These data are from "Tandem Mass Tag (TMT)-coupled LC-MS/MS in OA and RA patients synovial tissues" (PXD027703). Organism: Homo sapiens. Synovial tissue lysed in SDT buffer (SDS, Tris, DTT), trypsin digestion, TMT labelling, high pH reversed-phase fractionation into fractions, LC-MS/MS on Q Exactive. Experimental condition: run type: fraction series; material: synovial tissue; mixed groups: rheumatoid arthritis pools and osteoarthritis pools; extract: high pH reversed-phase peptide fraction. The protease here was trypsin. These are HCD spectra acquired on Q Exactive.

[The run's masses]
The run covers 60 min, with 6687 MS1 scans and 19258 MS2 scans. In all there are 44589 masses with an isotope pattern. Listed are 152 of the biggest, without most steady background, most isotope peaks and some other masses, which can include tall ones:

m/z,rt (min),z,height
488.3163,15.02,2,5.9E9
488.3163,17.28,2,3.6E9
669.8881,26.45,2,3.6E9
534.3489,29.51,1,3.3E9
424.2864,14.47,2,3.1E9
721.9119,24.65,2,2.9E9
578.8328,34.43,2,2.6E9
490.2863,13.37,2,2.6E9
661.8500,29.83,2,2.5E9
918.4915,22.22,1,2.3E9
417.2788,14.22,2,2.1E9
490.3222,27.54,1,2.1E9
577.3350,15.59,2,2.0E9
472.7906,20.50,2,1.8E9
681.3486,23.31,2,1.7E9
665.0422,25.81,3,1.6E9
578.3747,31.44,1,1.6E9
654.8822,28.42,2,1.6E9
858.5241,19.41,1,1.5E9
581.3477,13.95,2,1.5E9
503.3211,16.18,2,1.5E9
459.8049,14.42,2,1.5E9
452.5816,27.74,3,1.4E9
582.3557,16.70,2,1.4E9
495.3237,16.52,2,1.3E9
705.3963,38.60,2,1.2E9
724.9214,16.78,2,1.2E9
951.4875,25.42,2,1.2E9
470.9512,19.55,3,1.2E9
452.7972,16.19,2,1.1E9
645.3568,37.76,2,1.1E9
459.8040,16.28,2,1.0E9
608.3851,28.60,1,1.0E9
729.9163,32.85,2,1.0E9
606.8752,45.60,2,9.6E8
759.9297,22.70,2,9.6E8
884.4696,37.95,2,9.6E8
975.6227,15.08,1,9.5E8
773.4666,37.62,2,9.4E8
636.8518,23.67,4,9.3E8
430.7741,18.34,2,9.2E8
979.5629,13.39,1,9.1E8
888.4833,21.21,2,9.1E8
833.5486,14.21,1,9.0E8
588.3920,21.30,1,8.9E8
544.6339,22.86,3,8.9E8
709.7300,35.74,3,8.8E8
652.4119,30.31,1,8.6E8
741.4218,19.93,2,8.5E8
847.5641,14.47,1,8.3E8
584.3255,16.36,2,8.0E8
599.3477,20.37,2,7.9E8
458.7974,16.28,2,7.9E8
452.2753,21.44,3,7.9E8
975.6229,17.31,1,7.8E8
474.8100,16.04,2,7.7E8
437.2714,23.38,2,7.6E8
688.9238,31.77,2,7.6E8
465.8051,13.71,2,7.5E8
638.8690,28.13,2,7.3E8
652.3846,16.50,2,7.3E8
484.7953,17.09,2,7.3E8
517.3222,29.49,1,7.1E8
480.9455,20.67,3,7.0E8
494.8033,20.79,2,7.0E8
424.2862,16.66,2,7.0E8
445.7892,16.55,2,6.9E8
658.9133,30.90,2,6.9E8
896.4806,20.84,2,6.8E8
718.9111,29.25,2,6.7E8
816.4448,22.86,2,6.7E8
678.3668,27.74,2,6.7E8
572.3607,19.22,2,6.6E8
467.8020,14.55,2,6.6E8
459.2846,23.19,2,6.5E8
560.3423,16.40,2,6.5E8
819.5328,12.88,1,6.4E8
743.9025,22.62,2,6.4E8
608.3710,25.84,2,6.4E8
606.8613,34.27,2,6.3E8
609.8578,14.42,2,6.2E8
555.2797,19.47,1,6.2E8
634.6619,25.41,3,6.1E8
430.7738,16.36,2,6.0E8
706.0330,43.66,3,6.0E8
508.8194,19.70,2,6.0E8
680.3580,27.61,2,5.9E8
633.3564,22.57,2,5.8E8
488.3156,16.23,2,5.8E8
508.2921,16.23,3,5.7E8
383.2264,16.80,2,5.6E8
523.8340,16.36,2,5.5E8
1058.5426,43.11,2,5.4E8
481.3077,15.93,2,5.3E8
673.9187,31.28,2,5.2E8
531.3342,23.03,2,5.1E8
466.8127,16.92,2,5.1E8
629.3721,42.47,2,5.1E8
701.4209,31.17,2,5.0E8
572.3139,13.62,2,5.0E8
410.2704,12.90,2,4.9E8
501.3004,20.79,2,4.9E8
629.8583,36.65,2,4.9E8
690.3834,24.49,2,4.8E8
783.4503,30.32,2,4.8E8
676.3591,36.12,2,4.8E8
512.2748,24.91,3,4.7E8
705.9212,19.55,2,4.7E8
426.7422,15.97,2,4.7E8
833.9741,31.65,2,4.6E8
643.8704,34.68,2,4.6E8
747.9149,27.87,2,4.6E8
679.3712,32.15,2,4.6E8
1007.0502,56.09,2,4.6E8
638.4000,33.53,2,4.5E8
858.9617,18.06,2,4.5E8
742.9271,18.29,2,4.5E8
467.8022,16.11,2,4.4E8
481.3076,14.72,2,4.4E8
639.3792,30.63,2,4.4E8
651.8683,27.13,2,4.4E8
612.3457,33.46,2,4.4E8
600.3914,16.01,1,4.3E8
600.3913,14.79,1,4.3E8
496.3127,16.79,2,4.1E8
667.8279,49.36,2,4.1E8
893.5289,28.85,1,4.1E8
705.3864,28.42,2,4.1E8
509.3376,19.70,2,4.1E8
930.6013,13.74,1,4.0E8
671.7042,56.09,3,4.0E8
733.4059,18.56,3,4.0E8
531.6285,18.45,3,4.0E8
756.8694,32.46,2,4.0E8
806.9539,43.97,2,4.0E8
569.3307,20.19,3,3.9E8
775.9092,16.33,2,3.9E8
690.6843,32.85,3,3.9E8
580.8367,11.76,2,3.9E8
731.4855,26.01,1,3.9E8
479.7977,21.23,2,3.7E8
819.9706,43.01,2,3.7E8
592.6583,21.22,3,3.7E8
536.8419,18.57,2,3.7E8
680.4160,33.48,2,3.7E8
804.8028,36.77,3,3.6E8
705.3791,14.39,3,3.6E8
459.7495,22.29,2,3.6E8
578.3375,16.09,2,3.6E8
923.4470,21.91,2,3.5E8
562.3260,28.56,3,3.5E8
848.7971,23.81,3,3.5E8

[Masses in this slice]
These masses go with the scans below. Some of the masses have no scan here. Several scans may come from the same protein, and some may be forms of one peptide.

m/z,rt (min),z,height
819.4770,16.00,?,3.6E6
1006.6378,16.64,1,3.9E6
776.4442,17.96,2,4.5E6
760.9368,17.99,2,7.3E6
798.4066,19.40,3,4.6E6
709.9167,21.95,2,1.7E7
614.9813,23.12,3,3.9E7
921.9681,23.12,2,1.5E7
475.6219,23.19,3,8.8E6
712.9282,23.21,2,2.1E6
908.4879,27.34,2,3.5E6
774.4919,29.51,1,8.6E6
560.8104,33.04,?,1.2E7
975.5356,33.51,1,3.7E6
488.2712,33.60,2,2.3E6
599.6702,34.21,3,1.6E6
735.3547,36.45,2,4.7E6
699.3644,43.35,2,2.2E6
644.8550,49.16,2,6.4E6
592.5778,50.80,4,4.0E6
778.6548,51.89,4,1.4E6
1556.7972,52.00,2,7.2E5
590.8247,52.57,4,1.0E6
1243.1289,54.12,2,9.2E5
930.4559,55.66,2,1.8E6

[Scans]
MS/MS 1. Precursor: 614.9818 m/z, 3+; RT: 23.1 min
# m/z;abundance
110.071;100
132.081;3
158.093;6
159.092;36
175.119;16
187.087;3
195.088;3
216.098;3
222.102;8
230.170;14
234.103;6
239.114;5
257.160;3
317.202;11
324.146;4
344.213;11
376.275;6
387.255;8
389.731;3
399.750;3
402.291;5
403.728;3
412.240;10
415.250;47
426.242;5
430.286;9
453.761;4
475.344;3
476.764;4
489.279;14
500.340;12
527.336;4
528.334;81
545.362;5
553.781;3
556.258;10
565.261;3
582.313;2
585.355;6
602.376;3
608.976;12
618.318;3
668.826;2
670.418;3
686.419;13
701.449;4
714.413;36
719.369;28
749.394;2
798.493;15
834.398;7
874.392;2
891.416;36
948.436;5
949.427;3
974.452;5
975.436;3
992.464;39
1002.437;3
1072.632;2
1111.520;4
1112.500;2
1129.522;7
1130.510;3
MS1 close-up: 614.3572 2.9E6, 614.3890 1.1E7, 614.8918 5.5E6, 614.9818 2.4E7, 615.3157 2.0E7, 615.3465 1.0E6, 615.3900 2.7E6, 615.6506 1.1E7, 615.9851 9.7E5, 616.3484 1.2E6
Annotation: 110.071: H immonium; 158.093: y1-NH3; 159.092: W immonium; 175.119: y1; 216.098: int SQ; 230.170: whole tag; 239.114: int HT; 257.160: y2-NH3; 324.146: int WH; 344.213: b1; 387.255: a2; 415.250: b2; 426.242: b5²⁺; 476.764: b6²⁺; 489.279: y4; 500.340: a3; 528.334: b3; 553.781: b8-H2O²⁺; 556.258: y10-H2O²⁺; 565.261: y10²⁺; 608.976: precursor-H2O³⁺; 618.318: y5; 668.826: b10-H2O²⁺; 686.419: a4; 714.413: b4; 719.369: y6; 834.398: y7; 874.392: y8-NH3; 891.416: y8; 974.452: y9-H2O; 975.436: y9-NH3; 992.464: y9; 1111.520: y10-H2O; 1112.500: y10-NH3; 1129.522: y10
Likeliest peptide: [TMT6plex]-NALWHTGDTESQVR, almost certain, 99%
Source protein: Cartilage oligomeric matrix protein (COMP, P49747)

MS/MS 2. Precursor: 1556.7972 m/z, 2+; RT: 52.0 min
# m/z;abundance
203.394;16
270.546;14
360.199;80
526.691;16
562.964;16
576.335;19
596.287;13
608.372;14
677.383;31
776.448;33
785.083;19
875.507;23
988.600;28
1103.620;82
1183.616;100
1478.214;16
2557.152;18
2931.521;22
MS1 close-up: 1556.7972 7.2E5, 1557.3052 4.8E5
Annotation: 360.199: y3; 576.335: b3; 677.383: b4; 776.448: b5; 875.507: b6; 988.600: b7; 1103.620: b8; 1183.616: y10
Likeliest peptide: [TMT6plex]-AFQTVVLDPEGDAQIDPNWVVLN[Deamidated]QGR via the M+1 peak, highly likely, 85%
Source protein: Cartilage oligomeric matrix protein (COMP, P49747)

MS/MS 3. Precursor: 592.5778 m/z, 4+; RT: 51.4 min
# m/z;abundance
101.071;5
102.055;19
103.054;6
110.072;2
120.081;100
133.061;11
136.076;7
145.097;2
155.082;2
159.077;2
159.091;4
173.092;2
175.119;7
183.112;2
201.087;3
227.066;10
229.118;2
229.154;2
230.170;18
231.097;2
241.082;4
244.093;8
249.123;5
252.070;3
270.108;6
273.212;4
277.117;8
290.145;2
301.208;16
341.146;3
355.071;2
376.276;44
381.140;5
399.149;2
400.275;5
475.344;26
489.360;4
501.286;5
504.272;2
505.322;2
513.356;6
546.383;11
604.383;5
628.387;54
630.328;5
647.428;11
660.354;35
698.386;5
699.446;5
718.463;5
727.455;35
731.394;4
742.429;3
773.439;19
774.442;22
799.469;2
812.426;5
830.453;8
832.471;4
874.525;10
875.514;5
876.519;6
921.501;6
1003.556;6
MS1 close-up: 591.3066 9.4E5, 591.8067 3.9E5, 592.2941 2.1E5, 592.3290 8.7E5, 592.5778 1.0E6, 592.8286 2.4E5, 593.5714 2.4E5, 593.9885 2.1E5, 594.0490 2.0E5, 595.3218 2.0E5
Annotation: none made
Likeliest peptide: unassigned

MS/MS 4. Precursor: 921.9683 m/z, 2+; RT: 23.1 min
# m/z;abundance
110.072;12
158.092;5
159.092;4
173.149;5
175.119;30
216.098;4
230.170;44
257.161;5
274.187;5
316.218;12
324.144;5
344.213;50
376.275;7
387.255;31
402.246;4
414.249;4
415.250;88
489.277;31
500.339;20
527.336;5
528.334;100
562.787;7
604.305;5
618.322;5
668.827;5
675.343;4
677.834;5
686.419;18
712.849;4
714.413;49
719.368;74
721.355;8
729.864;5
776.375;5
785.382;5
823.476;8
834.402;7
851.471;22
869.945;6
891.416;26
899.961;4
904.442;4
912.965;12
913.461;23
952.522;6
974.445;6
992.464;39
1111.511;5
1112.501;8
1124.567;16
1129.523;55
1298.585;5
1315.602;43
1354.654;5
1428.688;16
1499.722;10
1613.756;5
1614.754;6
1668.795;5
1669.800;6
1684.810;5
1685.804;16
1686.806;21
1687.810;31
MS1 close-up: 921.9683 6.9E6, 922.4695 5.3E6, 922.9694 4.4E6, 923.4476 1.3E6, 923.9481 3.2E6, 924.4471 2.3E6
Same neutral mass as scan 1, at another charge and at about the same time. The peaks in common include that scan's y1, y4, y5, y6, y7, y8, y9 and y10.
Annotation: 110.072: H immonium; 158.092: y1-NH3; 159.092: W immonium; 175.119: y1; 216.098: int SQ; 230.170: whole tag; 257.161: y2-NH3; 274.187: y2; 316.218: a1; 324.144: int WH; 344.213: b1; 387.255: a2; 402.246: y3; 415.250: b2; 489.277: y4; 500.339: a3; 528.334: b3; 562.787: b8²⁺; 604.305: b9-H2O²⁺; 618.322: y5; 668.827: b10-H2O²⁺; 677.834: b10²⁺; 686.419: a4; 714.413: b4; 719.368: y6; 721.355: b11²⁺; 776.375: b12-H2O²⁺; 785.382: b12²⁺; 823.476: a5; 834.402: y7; 851.471: b5; 891.416: y8; 912.965: precursor-H2O²⁺; 913.461: precursor-NH3²⁺; 952.522: b6; 974.445: y9-H2O; 992.464: y9; 1111.511: y10-H2O; 1112.501: y10-NH3; 1124.567: b8; 1129.523: y10; 1298.585: y11-NH3; 1315.602: y11; 1354.654: b10; 1428.688: y12; 1499.722: y13
Likeliest peptide: [TMT6plex]-NALWHTGDTESQVR, almost certain, 99%
Source protein: Cartilage oligomeric matrix protein (COMP, P49747)

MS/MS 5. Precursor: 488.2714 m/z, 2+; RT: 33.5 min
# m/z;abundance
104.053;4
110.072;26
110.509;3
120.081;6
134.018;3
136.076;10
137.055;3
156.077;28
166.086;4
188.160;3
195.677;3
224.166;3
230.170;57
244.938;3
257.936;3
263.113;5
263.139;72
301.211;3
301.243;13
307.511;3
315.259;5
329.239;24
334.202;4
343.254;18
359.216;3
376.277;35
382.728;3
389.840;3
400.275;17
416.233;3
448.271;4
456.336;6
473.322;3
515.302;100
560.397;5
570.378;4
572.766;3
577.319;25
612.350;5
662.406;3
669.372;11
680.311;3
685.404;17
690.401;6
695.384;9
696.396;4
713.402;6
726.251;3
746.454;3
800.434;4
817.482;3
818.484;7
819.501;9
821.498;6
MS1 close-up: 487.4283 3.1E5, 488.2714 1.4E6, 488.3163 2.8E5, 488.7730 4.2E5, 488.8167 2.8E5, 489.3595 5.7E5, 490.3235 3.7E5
Annotation: 120.081: F immonium; 166.086: y1; 230.170: whole tag; 263.139: y2; 301.243: a1; 329.239: b1; 400.275: b2; 515.302: b3; 612.350: b4; 685.404: a5; 695.384: b5-H2O; 713.402: b5
Likeliest peptide: [TMT6plex]-VADPTPF, almost certain, 98%
Source protein: Carbonyl reductase [NADPH] 1 (CBR1, P16152)

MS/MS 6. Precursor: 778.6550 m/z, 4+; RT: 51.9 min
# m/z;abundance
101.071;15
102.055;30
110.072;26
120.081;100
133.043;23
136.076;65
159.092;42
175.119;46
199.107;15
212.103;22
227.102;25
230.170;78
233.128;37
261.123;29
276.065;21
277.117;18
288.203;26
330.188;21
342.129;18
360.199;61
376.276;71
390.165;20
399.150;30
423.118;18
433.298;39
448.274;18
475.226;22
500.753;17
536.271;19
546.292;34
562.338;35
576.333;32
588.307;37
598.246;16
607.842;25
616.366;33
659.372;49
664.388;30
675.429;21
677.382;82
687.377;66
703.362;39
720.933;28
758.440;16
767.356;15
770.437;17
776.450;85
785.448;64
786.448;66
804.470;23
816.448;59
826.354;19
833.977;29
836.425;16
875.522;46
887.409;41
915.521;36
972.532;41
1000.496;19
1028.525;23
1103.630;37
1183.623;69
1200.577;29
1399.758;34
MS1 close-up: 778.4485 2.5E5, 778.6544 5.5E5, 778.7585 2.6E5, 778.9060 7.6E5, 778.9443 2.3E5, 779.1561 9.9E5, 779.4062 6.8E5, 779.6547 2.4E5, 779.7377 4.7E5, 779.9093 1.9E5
Annotation: 101.071: Q immonium; 102.055: E immonium; 120.081: F immonium; 159.092: W immonium; 175.119: y1; 199.107: int PE-CO; 212.103: int PN; 227.102: int PE; 230.170: whole tag; 342.129: int DPE; 360.199: y3; 399.150: int DPEG; 448.274: b2; 475.226: y4; 576.333: b3; 588.307: y5; 598.246: int PEGDAQ; 659.372: b4-H2O; 677.382: b4; 687.377: y6; 758.440: b5-H2O; 776.450: b5; 786.448: y7; 875.522: b6; 972.532: y8; 1103.630: b8; 1183.623: y10
Likeliest peptide: [TMT6plex]-AFQTVVLDPEGDAQIDPNWVVLN[Deamidated]QGR, almost certain, 98%
Source protein: Cartilage oligomeric matrix protein (COMP, P49747)

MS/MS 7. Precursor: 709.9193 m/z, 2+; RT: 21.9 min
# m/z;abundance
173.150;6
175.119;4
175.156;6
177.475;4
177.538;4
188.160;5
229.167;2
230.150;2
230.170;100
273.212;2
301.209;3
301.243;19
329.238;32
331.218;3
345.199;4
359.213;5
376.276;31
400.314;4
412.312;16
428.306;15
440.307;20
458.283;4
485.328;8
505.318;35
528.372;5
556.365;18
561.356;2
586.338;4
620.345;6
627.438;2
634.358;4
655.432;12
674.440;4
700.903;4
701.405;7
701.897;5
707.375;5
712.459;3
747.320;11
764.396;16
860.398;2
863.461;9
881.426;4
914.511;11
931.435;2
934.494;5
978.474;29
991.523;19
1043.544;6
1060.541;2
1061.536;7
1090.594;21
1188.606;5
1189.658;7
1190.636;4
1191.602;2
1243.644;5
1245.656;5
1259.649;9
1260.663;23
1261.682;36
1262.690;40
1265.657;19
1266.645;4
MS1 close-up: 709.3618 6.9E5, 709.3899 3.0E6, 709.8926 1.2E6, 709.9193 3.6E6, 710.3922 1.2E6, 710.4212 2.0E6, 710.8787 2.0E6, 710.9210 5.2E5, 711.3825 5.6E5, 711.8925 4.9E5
Annotation: 230.170: whole tag; 301.243: a1; 329.238: b1; 376.276: y1; 400.314: a2; 428.306: b2; 485.328: b3; 505.318: y2; 528.372: a4; 556.365: b4; 620.345: y3; 627.438: a5; 655.432: b5; 700.903: precursor-H2O²⁺; 701.405: precursor-NH3²⁺; 707.375: y4; 712.459: b6; 764.396: y5; 863.461: y6; 914.511: b8; 934.494: y7; 991.523: y8; 1043.544: b9; 1090.594: y9
Likeliest peptide: [TMT6plex]-VVGAVGSDEK[TMT6plex], almost certain, 99%
Source protein: Prostaglandin reductase 1 (PTGR1, Q14914)

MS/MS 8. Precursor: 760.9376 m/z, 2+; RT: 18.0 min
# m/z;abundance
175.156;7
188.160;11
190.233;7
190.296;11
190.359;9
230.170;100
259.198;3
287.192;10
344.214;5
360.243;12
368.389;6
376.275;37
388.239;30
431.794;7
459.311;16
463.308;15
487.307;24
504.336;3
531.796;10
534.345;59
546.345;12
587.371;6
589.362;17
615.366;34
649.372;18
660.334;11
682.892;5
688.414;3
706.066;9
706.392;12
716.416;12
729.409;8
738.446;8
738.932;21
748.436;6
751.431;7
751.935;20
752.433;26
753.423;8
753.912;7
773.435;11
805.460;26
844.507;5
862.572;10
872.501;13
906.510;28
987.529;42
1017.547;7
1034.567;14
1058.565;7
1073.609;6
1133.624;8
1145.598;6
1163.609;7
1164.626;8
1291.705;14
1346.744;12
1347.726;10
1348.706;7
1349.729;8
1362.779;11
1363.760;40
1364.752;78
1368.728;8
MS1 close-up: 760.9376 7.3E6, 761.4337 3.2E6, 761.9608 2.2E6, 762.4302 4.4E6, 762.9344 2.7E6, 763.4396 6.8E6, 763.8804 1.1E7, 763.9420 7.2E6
Annotation: 230.170: whole tag; 259.198: a1; 287.192: b1; 360.243: a2; 376.275: y1; 388.239: b2; 459.311: a3; 463.308: y2; 487.307: b3; 534.345: y3; 587.371: a4; 615.366: b4; 649.372: y4; 688.414: a5; 716.416: b5; 748.436: y5; 751.935: precursor-H2O²⁺; 752.433: precursor-H2O²⁺ M+1; 773.435: b6; 805.460: y6; 844.507: a7; 872.501: b7; 906.510: y7; 987.529: b8; 1017.547: y8-NH3; 1034.567: y8; 1058.565: b9; 1145.598: b10
Likeliest peptide: [TMT6plex]-GTVQTGVDASK[TMT6plex], almost certain, 99%
Source protein: Perilipin-4 (PLIN4, Q96Q06)

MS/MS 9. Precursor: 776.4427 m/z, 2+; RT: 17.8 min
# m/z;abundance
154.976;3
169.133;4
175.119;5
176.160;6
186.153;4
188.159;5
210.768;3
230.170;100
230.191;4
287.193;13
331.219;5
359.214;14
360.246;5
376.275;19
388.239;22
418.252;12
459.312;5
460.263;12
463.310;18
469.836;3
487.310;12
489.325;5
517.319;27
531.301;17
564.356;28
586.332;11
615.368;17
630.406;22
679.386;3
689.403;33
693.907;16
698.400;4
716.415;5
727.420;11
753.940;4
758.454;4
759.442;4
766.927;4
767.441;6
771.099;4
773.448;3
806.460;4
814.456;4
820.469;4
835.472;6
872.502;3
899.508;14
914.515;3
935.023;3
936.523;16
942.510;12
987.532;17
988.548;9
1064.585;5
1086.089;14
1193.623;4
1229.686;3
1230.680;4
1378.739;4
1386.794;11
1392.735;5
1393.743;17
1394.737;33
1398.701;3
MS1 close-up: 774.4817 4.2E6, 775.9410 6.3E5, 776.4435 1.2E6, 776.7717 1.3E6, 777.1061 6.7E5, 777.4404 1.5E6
Annotation: 230.170: whole tag; 287.193: b1; 360.246: a2; 376.275: y1; 388.239: b2; 459.312: a3; 463.310: y2; 487.310: b3; 564.356: y3; 615.368: b4; 679.386: y4; 698.400: b5-H2O; 716.415: b5; 766.927: precursor-H2O²⁺; 767.441: precursor-NH3²⁺; 773.448: b6; 835.472: y6; 872.502: b7; 936.523: y7; 987.532: b8; 1064.585: y8
Likeliest peptide: [TMT6plex]-GTVQTGVDTSK[TMT6plex] via the M+1 peak, highly likely, 95%
Source protein: Perilipin-4 (PLIN4, Q96Q06)

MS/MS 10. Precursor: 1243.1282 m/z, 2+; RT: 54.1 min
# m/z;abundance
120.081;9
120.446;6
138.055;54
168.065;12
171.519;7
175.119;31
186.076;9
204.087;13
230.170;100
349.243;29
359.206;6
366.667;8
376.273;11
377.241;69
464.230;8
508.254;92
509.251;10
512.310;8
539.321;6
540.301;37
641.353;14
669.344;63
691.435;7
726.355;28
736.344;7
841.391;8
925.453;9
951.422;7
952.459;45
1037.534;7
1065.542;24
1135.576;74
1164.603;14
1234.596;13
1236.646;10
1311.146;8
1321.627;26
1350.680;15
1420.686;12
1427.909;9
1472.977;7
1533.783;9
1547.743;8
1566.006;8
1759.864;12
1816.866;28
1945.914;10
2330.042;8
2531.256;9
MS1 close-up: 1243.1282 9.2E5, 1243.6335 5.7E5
Annotation: 120.081: F immonium; 175.119: y1; 230.170: whole tag; 349.243: a1; 377.241: b1; 508.254: y4; 512.310: a2; 540.301: b2; 641.353: a3; 669.344: b3; 726.355: b4; 952.459: b6; 1065.542: b7; 1135.576: y10; 1164.603: b8; 1234.596: precursor-NH3²⁺; 1321.627: y12; 1350.680: b10; 1420.686: y13; 1533.783: y14; 1759.864: y16
Likeliest peptide: [TMT6plex]-FYEGPELVADSNVVLDTTMR, almost certain, 99%
Source protein: Cartilage oligomeric matrix protein (COMP, P49747)

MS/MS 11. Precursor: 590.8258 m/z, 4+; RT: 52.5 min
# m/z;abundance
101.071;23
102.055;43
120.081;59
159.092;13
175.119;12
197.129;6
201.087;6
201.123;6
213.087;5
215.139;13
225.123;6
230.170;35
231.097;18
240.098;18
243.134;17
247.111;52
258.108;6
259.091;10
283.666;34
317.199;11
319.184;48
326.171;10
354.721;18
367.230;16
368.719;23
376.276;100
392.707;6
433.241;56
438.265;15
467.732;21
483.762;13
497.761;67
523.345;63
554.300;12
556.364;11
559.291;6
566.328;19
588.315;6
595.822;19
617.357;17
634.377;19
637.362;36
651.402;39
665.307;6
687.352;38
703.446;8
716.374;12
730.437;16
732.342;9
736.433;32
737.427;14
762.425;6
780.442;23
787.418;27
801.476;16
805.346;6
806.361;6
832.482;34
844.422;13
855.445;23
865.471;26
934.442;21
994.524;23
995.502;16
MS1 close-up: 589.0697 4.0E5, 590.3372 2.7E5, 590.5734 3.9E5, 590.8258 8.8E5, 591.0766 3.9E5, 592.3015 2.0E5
Annotation: none made
Likeliest peptide: unknown
A peptide near this m/z would explain some peaks: [TMT6plex]-HAQAVEELTEQLEQFK[TMT6plex] (4+, m/z 590.32): 376.276: y1; 438.265: b2; 523.345: y2; 566.328: b3; 637.362: b4; 651.402: y3; 736.433: b5; 780.442: y4; 865.471: b6

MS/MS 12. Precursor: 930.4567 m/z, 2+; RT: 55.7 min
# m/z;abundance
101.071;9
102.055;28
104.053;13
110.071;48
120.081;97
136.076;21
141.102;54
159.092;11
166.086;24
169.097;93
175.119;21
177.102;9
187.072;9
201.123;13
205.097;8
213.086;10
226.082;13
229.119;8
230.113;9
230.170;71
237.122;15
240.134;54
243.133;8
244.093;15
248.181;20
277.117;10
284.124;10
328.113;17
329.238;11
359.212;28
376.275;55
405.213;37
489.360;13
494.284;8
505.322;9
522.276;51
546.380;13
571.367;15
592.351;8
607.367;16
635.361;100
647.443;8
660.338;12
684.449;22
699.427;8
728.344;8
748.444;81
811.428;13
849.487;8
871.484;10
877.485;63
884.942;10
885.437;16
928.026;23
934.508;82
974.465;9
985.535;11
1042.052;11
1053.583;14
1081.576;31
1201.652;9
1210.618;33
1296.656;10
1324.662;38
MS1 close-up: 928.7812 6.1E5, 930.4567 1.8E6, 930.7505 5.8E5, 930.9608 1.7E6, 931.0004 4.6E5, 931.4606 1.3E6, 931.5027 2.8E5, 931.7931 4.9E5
Annotation: 102.055: E immonium; 104.053: M immonium; 120.081: F immonium; 136.076: Y immonium; 141.102: int PA-CO; 166.086: y1; 169.097: int PA; 177.102: int GF-CO; 187.072: int EG; 205.097: int GF; 226.082: int EN-H2O; 230.170: whole tag; 237.122: y2; 240.134: int PAA; 243.133: int IE; 244.093: int EN; 277.117: int FE; 359.212: b1; 405.213: y4; 494.284: a2; 522.276: b2; 607.367: a3; 635.361: b3; 748.444: b4; 849.487: a5; 877.485: b5; 934.508: b6; 1053.583: a7; 1081.576: b7; 1210.618: b8; 1324.662: b9
Likeliest peptide: [TMT6plex]-EYIIEGFENMPAAF, almost certain, 99%
Source protein: Prostaglandin reductase 1 (PTGR1, Q14914)

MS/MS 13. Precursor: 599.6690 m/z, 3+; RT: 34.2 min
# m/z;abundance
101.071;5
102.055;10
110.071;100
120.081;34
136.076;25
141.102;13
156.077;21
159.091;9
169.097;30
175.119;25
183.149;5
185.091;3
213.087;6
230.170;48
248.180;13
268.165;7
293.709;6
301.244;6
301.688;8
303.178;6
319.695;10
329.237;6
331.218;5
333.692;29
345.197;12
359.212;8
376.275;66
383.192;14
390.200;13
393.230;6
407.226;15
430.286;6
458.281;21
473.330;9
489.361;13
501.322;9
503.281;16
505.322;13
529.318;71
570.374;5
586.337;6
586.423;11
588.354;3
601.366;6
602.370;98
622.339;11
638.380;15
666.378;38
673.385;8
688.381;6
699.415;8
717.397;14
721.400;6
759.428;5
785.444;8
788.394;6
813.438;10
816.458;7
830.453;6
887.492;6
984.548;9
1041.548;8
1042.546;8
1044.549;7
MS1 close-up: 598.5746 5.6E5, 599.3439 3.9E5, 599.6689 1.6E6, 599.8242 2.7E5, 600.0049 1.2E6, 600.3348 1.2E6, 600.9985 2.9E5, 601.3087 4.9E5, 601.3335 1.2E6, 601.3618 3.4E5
Annotation: 102.055: E immonium; 110.071: H immonium; 120.081: F immonium; 141.102: int PA-CO; 169.097: int PA; 185.091: int DP-CO; 213.087: int DP; 230.170: whole tag; 268.165: int PAV; 301.688: y3²⁺; 333.692: b4²⁺; 345.197: b1; 376.275: y1; 383.192: int PAVD; 407.226: b5²⁺; 430.286: a2; 458.281: b2; 501.322: a3; 505.322: y2; 529.318: b3; 602.370: y3; 638.380: a4; 666.378: b4; 717.397: y4; 785.444: a5; 813.438: b5; 816.458: y5; 984.548: y7
Likeliest peptide: [TMT6plex]-DLAHFPAVDPEK[TMT6plex], almost certain, 99%
Source protein: Protein O-glucosyltransferase 2 (POGLUT2, Q6UW63)

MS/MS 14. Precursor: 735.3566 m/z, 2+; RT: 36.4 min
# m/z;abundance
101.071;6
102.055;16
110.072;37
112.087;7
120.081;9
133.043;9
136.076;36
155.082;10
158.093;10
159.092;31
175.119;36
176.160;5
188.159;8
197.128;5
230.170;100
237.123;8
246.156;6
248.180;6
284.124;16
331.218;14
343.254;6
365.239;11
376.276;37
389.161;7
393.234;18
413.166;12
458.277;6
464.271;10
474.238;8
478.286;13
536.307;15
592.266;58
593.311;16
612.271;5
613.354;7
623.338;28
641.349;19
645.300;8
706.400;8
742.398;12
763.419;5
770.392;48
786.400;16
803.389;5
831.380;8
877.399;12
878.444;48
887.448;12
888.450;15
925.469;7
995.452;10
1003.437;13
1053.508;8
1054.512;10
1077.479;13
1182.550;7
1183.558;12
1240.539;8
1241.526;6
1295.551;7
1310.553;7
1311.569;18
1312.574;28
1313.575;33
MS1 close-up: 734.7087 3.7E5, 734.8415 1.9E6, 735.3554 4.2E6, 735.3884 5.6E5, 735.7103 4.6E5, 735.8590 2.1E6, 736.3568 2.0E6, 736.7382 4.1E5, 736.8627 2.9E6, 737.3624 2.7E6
Annotation: 102.055: E immonium; 112.087: R-NH3 immonium; 133.043: C(cam) immonium; 136.076: Y immonium; 158.093: y1-NH3; 159.092: W immonium; 175.119: y1; 230.170: whole tag; 246.156: y2; 365.239: a1; 389.161: y3-NH3; 393.234: b1; 464.271: b2; 592.266: y4; 593.311: b3; 706.400: b4; 763.419: b5; 877.399: y7; 878.444: b6; 1077.479: y9
Likeliest peptide: [TMT6plex]-YAELGDWC[Carbamidomethyl]AR, almost certain, 99%
Source protein: N-acylglucosamine 2-epimerase (RENBP, P51606)

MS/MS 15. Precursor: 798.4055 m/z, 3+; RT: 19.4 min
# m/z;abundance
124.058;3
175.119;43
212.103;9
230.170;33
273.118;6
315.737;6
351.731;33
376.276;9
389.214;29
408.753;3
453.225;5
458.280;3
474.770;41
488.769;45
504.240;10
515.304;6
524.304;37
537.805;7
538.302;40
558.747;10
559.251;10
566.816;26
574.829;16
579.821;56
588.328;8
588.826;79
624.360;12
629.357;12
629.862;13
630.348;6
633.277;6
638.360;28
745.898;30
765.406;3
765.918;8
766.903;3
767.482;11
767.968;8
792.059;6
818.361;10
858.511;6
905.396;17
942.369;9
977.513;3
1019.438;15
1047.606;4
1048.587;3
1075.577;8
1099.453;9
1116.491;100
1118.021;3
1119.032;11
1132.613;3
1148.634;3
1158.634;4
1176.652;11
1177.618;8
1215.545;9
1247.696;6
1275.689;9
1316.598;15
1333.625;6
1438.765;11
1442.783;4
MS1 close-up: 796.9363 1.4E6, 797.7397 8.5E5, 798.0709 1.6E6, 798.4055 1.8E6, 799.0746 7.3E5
Annotation: 175.119: y1; 212.103: int PN; 230.170: whole tag; 273.118: y2-NH3; 351.731: b2²⁺; 389.214: y3; 408.753: b3²⁺; 488.769: b4²⁺; 504.240: y4; 538.302: b5²⁺; 558.747: y10²⁺; 559.251: y10²⁺ M+1; 579.821: b6-H2O²⁺; 588.826: b6²⁺; 629.357: b7-H2O²⁺; 629.862: b7-H2O²⁺ M+1; 633.277: y5; 638.360: b7²⁺; 792.059: precursor-NH3³⁺; 818.361: y7; 905.396: y8; 1019.438: y9; 1116.491: y10; 1158.634: b6-H2O; 1176.652: b6; 1316.598: y12
Likeliest peptide: [TMT6plex]-K[TMT6plex]DNC[Carbamidomethyl]VTVPNSGQEDVDR via the M+2 peak, almost certain, 99%
Source protein: Cartilage oligomeric matrix protein (COMP, P49747)

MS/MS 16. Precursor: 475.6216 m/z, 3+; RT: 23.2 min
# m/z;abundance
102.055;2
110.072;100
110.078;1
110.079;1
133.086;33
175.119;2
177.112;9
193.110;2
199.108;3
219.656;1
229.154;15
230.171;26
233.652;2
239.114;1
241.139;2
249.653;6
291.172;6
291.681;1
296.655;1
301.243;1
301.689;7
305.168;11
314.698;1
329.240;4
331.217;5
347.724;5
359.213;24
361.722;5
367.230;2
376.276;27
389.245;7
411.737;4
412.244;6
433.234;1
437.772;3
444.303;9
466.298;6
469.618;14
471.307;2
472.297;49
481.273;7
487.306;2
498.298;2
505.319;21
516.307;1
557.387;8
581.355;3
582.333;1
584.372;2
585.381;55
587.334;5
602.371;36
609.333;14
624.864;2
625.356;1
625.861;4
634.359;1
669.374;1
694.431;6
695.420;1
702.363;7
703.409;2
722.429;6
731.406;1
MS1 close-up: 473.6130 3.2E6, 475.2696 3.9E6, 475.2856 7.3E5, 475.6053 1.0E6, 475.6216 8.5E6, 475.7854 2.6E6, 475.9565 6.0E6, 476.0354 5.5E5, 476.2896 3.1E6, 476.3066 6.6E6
Annotation: 102.055: E immonium; 110.072: H immonium; 199.108: int TP; 230.171: whole tag; 239.114: int HT; 301.689: y3²⁺; 331.217: a1; 359.213: b1; 361.722: b4²⁺; 376.276: y1; 411.737: y5-H2O²⁺; 412.244: b5²⁺; 444.303: a2; 469.618: precursor-H2O³⁺; 472.297: b2; 487.306: y2-H2O; 505.319: y2; 557.387: a3; 585.381: b3; 602.371: y3
Likeliest peptide: [TMT6plex]-ELLHTPEK[TMT6plex], almost certain, 99%
Source protein: Epoxide hydrolase 1 (EPHX1, P07099)

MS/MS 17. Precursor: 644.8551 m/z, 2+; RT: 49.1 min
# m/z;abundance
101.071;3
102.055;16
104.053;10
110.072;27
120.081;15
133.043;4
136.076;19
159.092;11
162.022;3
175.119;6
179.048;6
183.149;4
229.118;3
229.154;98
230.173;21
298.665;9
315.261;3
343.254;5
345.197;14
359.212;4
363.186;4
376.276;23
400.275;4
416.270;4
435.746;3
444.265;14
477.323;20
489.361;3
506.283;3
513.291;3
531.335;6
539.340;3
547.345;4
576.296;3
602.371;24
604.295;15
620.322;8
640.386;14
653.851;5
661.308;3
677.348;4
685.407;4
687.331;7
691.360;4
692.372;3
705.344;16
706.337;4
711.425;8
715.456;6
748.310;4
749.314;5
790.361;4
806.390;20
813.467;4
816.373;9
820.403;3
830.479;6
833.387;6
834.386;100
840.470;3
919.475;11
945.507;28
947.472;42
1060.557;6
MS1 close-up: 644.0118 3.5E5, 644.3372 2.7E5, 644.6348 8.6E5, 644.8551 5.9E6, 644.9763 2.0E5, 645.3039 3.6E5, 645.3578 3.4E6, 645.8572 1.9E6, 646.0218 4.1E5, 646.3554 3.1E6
Annotation: 102.055: E immonium; 133.043: C(cam) immonium; 229.154: y2; 345.197: b1; 416.270: a2; 444.265: b2; 576.296: a3; 604.295: b3; 677.348: a4; 685.407: y6; 687.331: b4-H2O; 705.344: b4; 806.390: a5; 816.373: b5-H2O; 834.386: b5; 919.475: a6; 947.472: b6; 1060.557: b7
Likeliest peptide: [TMT6plex]-DVC[Carbamidomethyl]TELLPL, almost certain, 99%
Source protein: Carbonyl reductase [NADPH] 1 (CBR1, P16152)

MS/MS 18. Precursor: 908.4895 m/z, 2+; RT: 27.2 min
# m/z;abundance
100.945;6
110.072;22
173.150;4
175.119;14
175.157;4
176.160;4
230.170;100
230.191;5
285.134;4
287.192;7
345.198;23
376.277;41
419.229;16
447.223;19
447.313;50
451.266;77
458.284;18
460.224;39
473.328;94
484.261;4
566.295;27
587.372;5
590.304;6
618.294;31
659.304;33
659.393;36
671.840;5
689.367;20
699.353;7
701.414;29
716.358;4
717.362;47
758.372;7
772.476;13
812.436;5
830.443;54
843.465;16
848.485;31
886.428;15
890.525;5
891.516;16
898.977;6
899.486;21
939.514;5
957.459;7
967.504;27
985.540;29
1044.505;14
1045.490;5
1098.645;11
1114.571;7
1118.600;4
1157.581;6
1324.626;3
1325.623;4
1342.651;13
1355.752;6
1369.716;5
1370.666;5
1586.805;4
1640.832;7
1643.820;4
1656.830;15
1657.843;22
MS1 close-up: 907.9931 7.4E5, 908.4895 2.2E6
Annotation: 230.170: whole tag; 287.192: b1; 376.277: y1; 419.229: a2; 447.223: b2; 447.313: y2; 659.304: b4; 659.393: y4; 758.372: b5; 772.476: y5; 886.428: b6; 899.486: precursor-H2O²⁺; 957.459: b7; 1044.505: b8; 1157.581: b9
Likeliest peptide: [TMT6plex]-GC[Carbamidomethyl]PDVQASLPDAK[TMT6plex], almost certain, 99%
Source protein: N-acetylmuramoyl-L-alanine amidase (PGLYRP2, Q96PD5)

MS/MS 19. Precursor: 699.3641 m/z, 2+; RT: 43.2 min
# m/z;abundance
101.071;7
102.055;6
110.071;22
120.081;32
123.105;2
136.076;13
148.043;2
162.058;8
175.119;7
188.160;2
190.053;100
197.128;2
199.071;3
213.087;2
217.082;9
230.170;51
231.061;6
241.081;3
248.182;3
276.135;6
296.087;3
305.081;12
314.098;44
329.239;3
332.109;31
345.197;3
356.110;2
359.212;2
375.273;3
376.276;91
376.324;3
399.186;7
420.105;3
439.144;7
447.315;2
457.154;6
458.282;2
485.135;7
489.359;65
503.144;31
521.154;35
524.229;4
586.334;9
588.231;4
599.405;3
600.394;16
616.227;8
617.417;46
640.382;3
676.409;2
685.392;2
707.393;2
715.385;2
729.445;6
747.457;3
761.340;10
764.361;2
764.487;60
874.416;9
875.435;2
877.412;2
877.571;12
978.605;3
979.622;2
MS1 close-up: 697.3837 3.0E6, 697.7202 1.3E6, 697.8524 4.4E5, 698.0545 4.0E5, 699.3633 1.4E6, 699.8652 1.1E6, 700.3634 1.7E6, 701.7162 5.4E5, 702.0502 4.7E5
Annotation: 101.071: Q immonium; 120.081: F immonium; 162.058: a1; 190.053: b1; 199.071: int DT-H2O; 217.082: int DT; 230.170: whole tag; 231.061: int DD; 241.081: b2-CH4SO; 276.135: int FQ; 305.081: b2; 314.098: int DDT-H2O; 332.109: int DDT; 356.110: b3-CH4SO; 376.276: y1; 420.105: b3; 457.154: b4-CH4SO; 489.359: y2; 503.144: b4-H2O; 521.154: b4; 599.405: y3-H2O; 600.394: y3-NH3; 616.227: b5-H2O; 617.417: y3; 747.457: y4-NH3; 764.487: y4; 877.571: y5
Likeliest peptide: [Acetyl]-M[Oxidation]DDTLFQLK[TMT6plex], almost certain, 99%
Source protein: Charged multivesicular body protein 1a (CHMP1A, Q9HD42)

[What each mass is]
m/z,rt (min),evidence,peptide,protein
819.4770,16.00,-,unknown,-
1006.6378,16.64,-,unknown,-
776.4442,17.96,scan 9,[TMT6plex]-GTVQTGVDTSK[TMT6plex] via the M+1 peak,PLIN4
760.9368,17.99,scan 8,[TMT6plex]-GTVQTGVDASK[TMT6plex],PLIN4
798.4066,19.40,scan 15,[TMT6plex]-K[TMT6plex]DNC[Carbamidomethyl]VTVPNSGQEDVDR via the M+2 peak,COMP
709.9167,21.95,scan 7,[TMT6plex]-VVGAVGSDEK[TMT6plex],PTGR1
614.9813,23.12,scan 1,[TMT6plex]-NALWHTGDTESQVR,COMP
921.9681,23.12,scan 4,[TMT6plex]-NALWHTGDTESQVR,COMP
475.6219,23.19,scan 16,[TMT6plex]-ELLHTPEK[TMT6plex],EPHX1
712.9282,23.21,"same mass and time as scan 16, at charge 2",[TMT6plex]-ELLHTPEK[TMT6plex],EPHX1
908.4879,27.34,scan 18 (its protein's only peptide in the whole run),[TMT6plex]-GC[Carbamidomethyl]PDVQASLPDAK[TMT6plex],PGLYRP2 (rests on one peptide)
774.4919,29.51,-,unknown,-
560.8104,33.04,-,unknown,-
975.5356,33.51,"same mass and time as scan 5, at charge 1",[TMT6plex]-VADPTPF,CBR1
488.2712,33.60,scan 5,[TMT6plex]-VADPTPF,CBR1
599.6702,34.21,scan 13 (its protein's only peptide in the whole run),[TMT6plex]-DLAHFPAVDPEK[TMT6plex],POGLUT2 (rests on one peptide)
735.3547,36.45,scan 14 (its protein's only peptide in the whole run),[TMT6plex]-YAELGDWC[Carbamidomethyl]AR,RENBP (rests on one peptide)
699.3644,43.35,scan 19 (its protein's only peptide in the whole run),[Acetyl]-M[Oxidation]DDTLFQLK[TMT6plex],CHMP1A (rests on one peptide)
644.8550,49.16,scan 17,[TMT6plex]-DVC[Carbamidomethyl]TELLPL,CBR1
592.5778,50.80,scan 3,unknown,-
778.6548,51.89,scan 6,[TMT6plex]-AFQTVVLDPEGDAQIDPNWVVLN[Deamidated]QGR,COMP
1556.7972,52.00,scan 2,[TMT6plex]-AFQTVVLDPEGDAQIDPNWVVLN[Deamidated]QGR via the M+1 peak,COMP
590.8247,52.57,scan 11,unknown,-
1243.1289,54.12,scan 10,[TMT6plex]-FYEGPELVADSNVVLDTTMR,COMP
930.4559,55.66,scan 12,[TMT6plex]-EYIIEGFENMPAAF,PTGR1

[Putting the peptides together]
- Scans 1, 2, 4, 6, 10 and 15: 4 peptides of Cartilage oligomeric matrix protein (COMP, P49747). These scans cover residues 289-305, 533-558, 652-665 and 699-718 of its 757 residues.
- Scans 5 and 17: 2 peptides of Carbonyl reductase [NADPH] 1 (CBR1, P16152). These scans cover residues 97-103 and 120-128 of its 277 residues.
- Scans 7 and 12: 2 peptides of Prostaglandin reductase 1 (PTGR1, Q14914). These scans cover residues 169-178 and 300-313 of its 329 residues.
- Scans 8 and 9: 2 peptides of Perilipin-4 (PLIN4, Q96Q06). These scans cover residues 911-921 and 977-987 of its 1371 residues.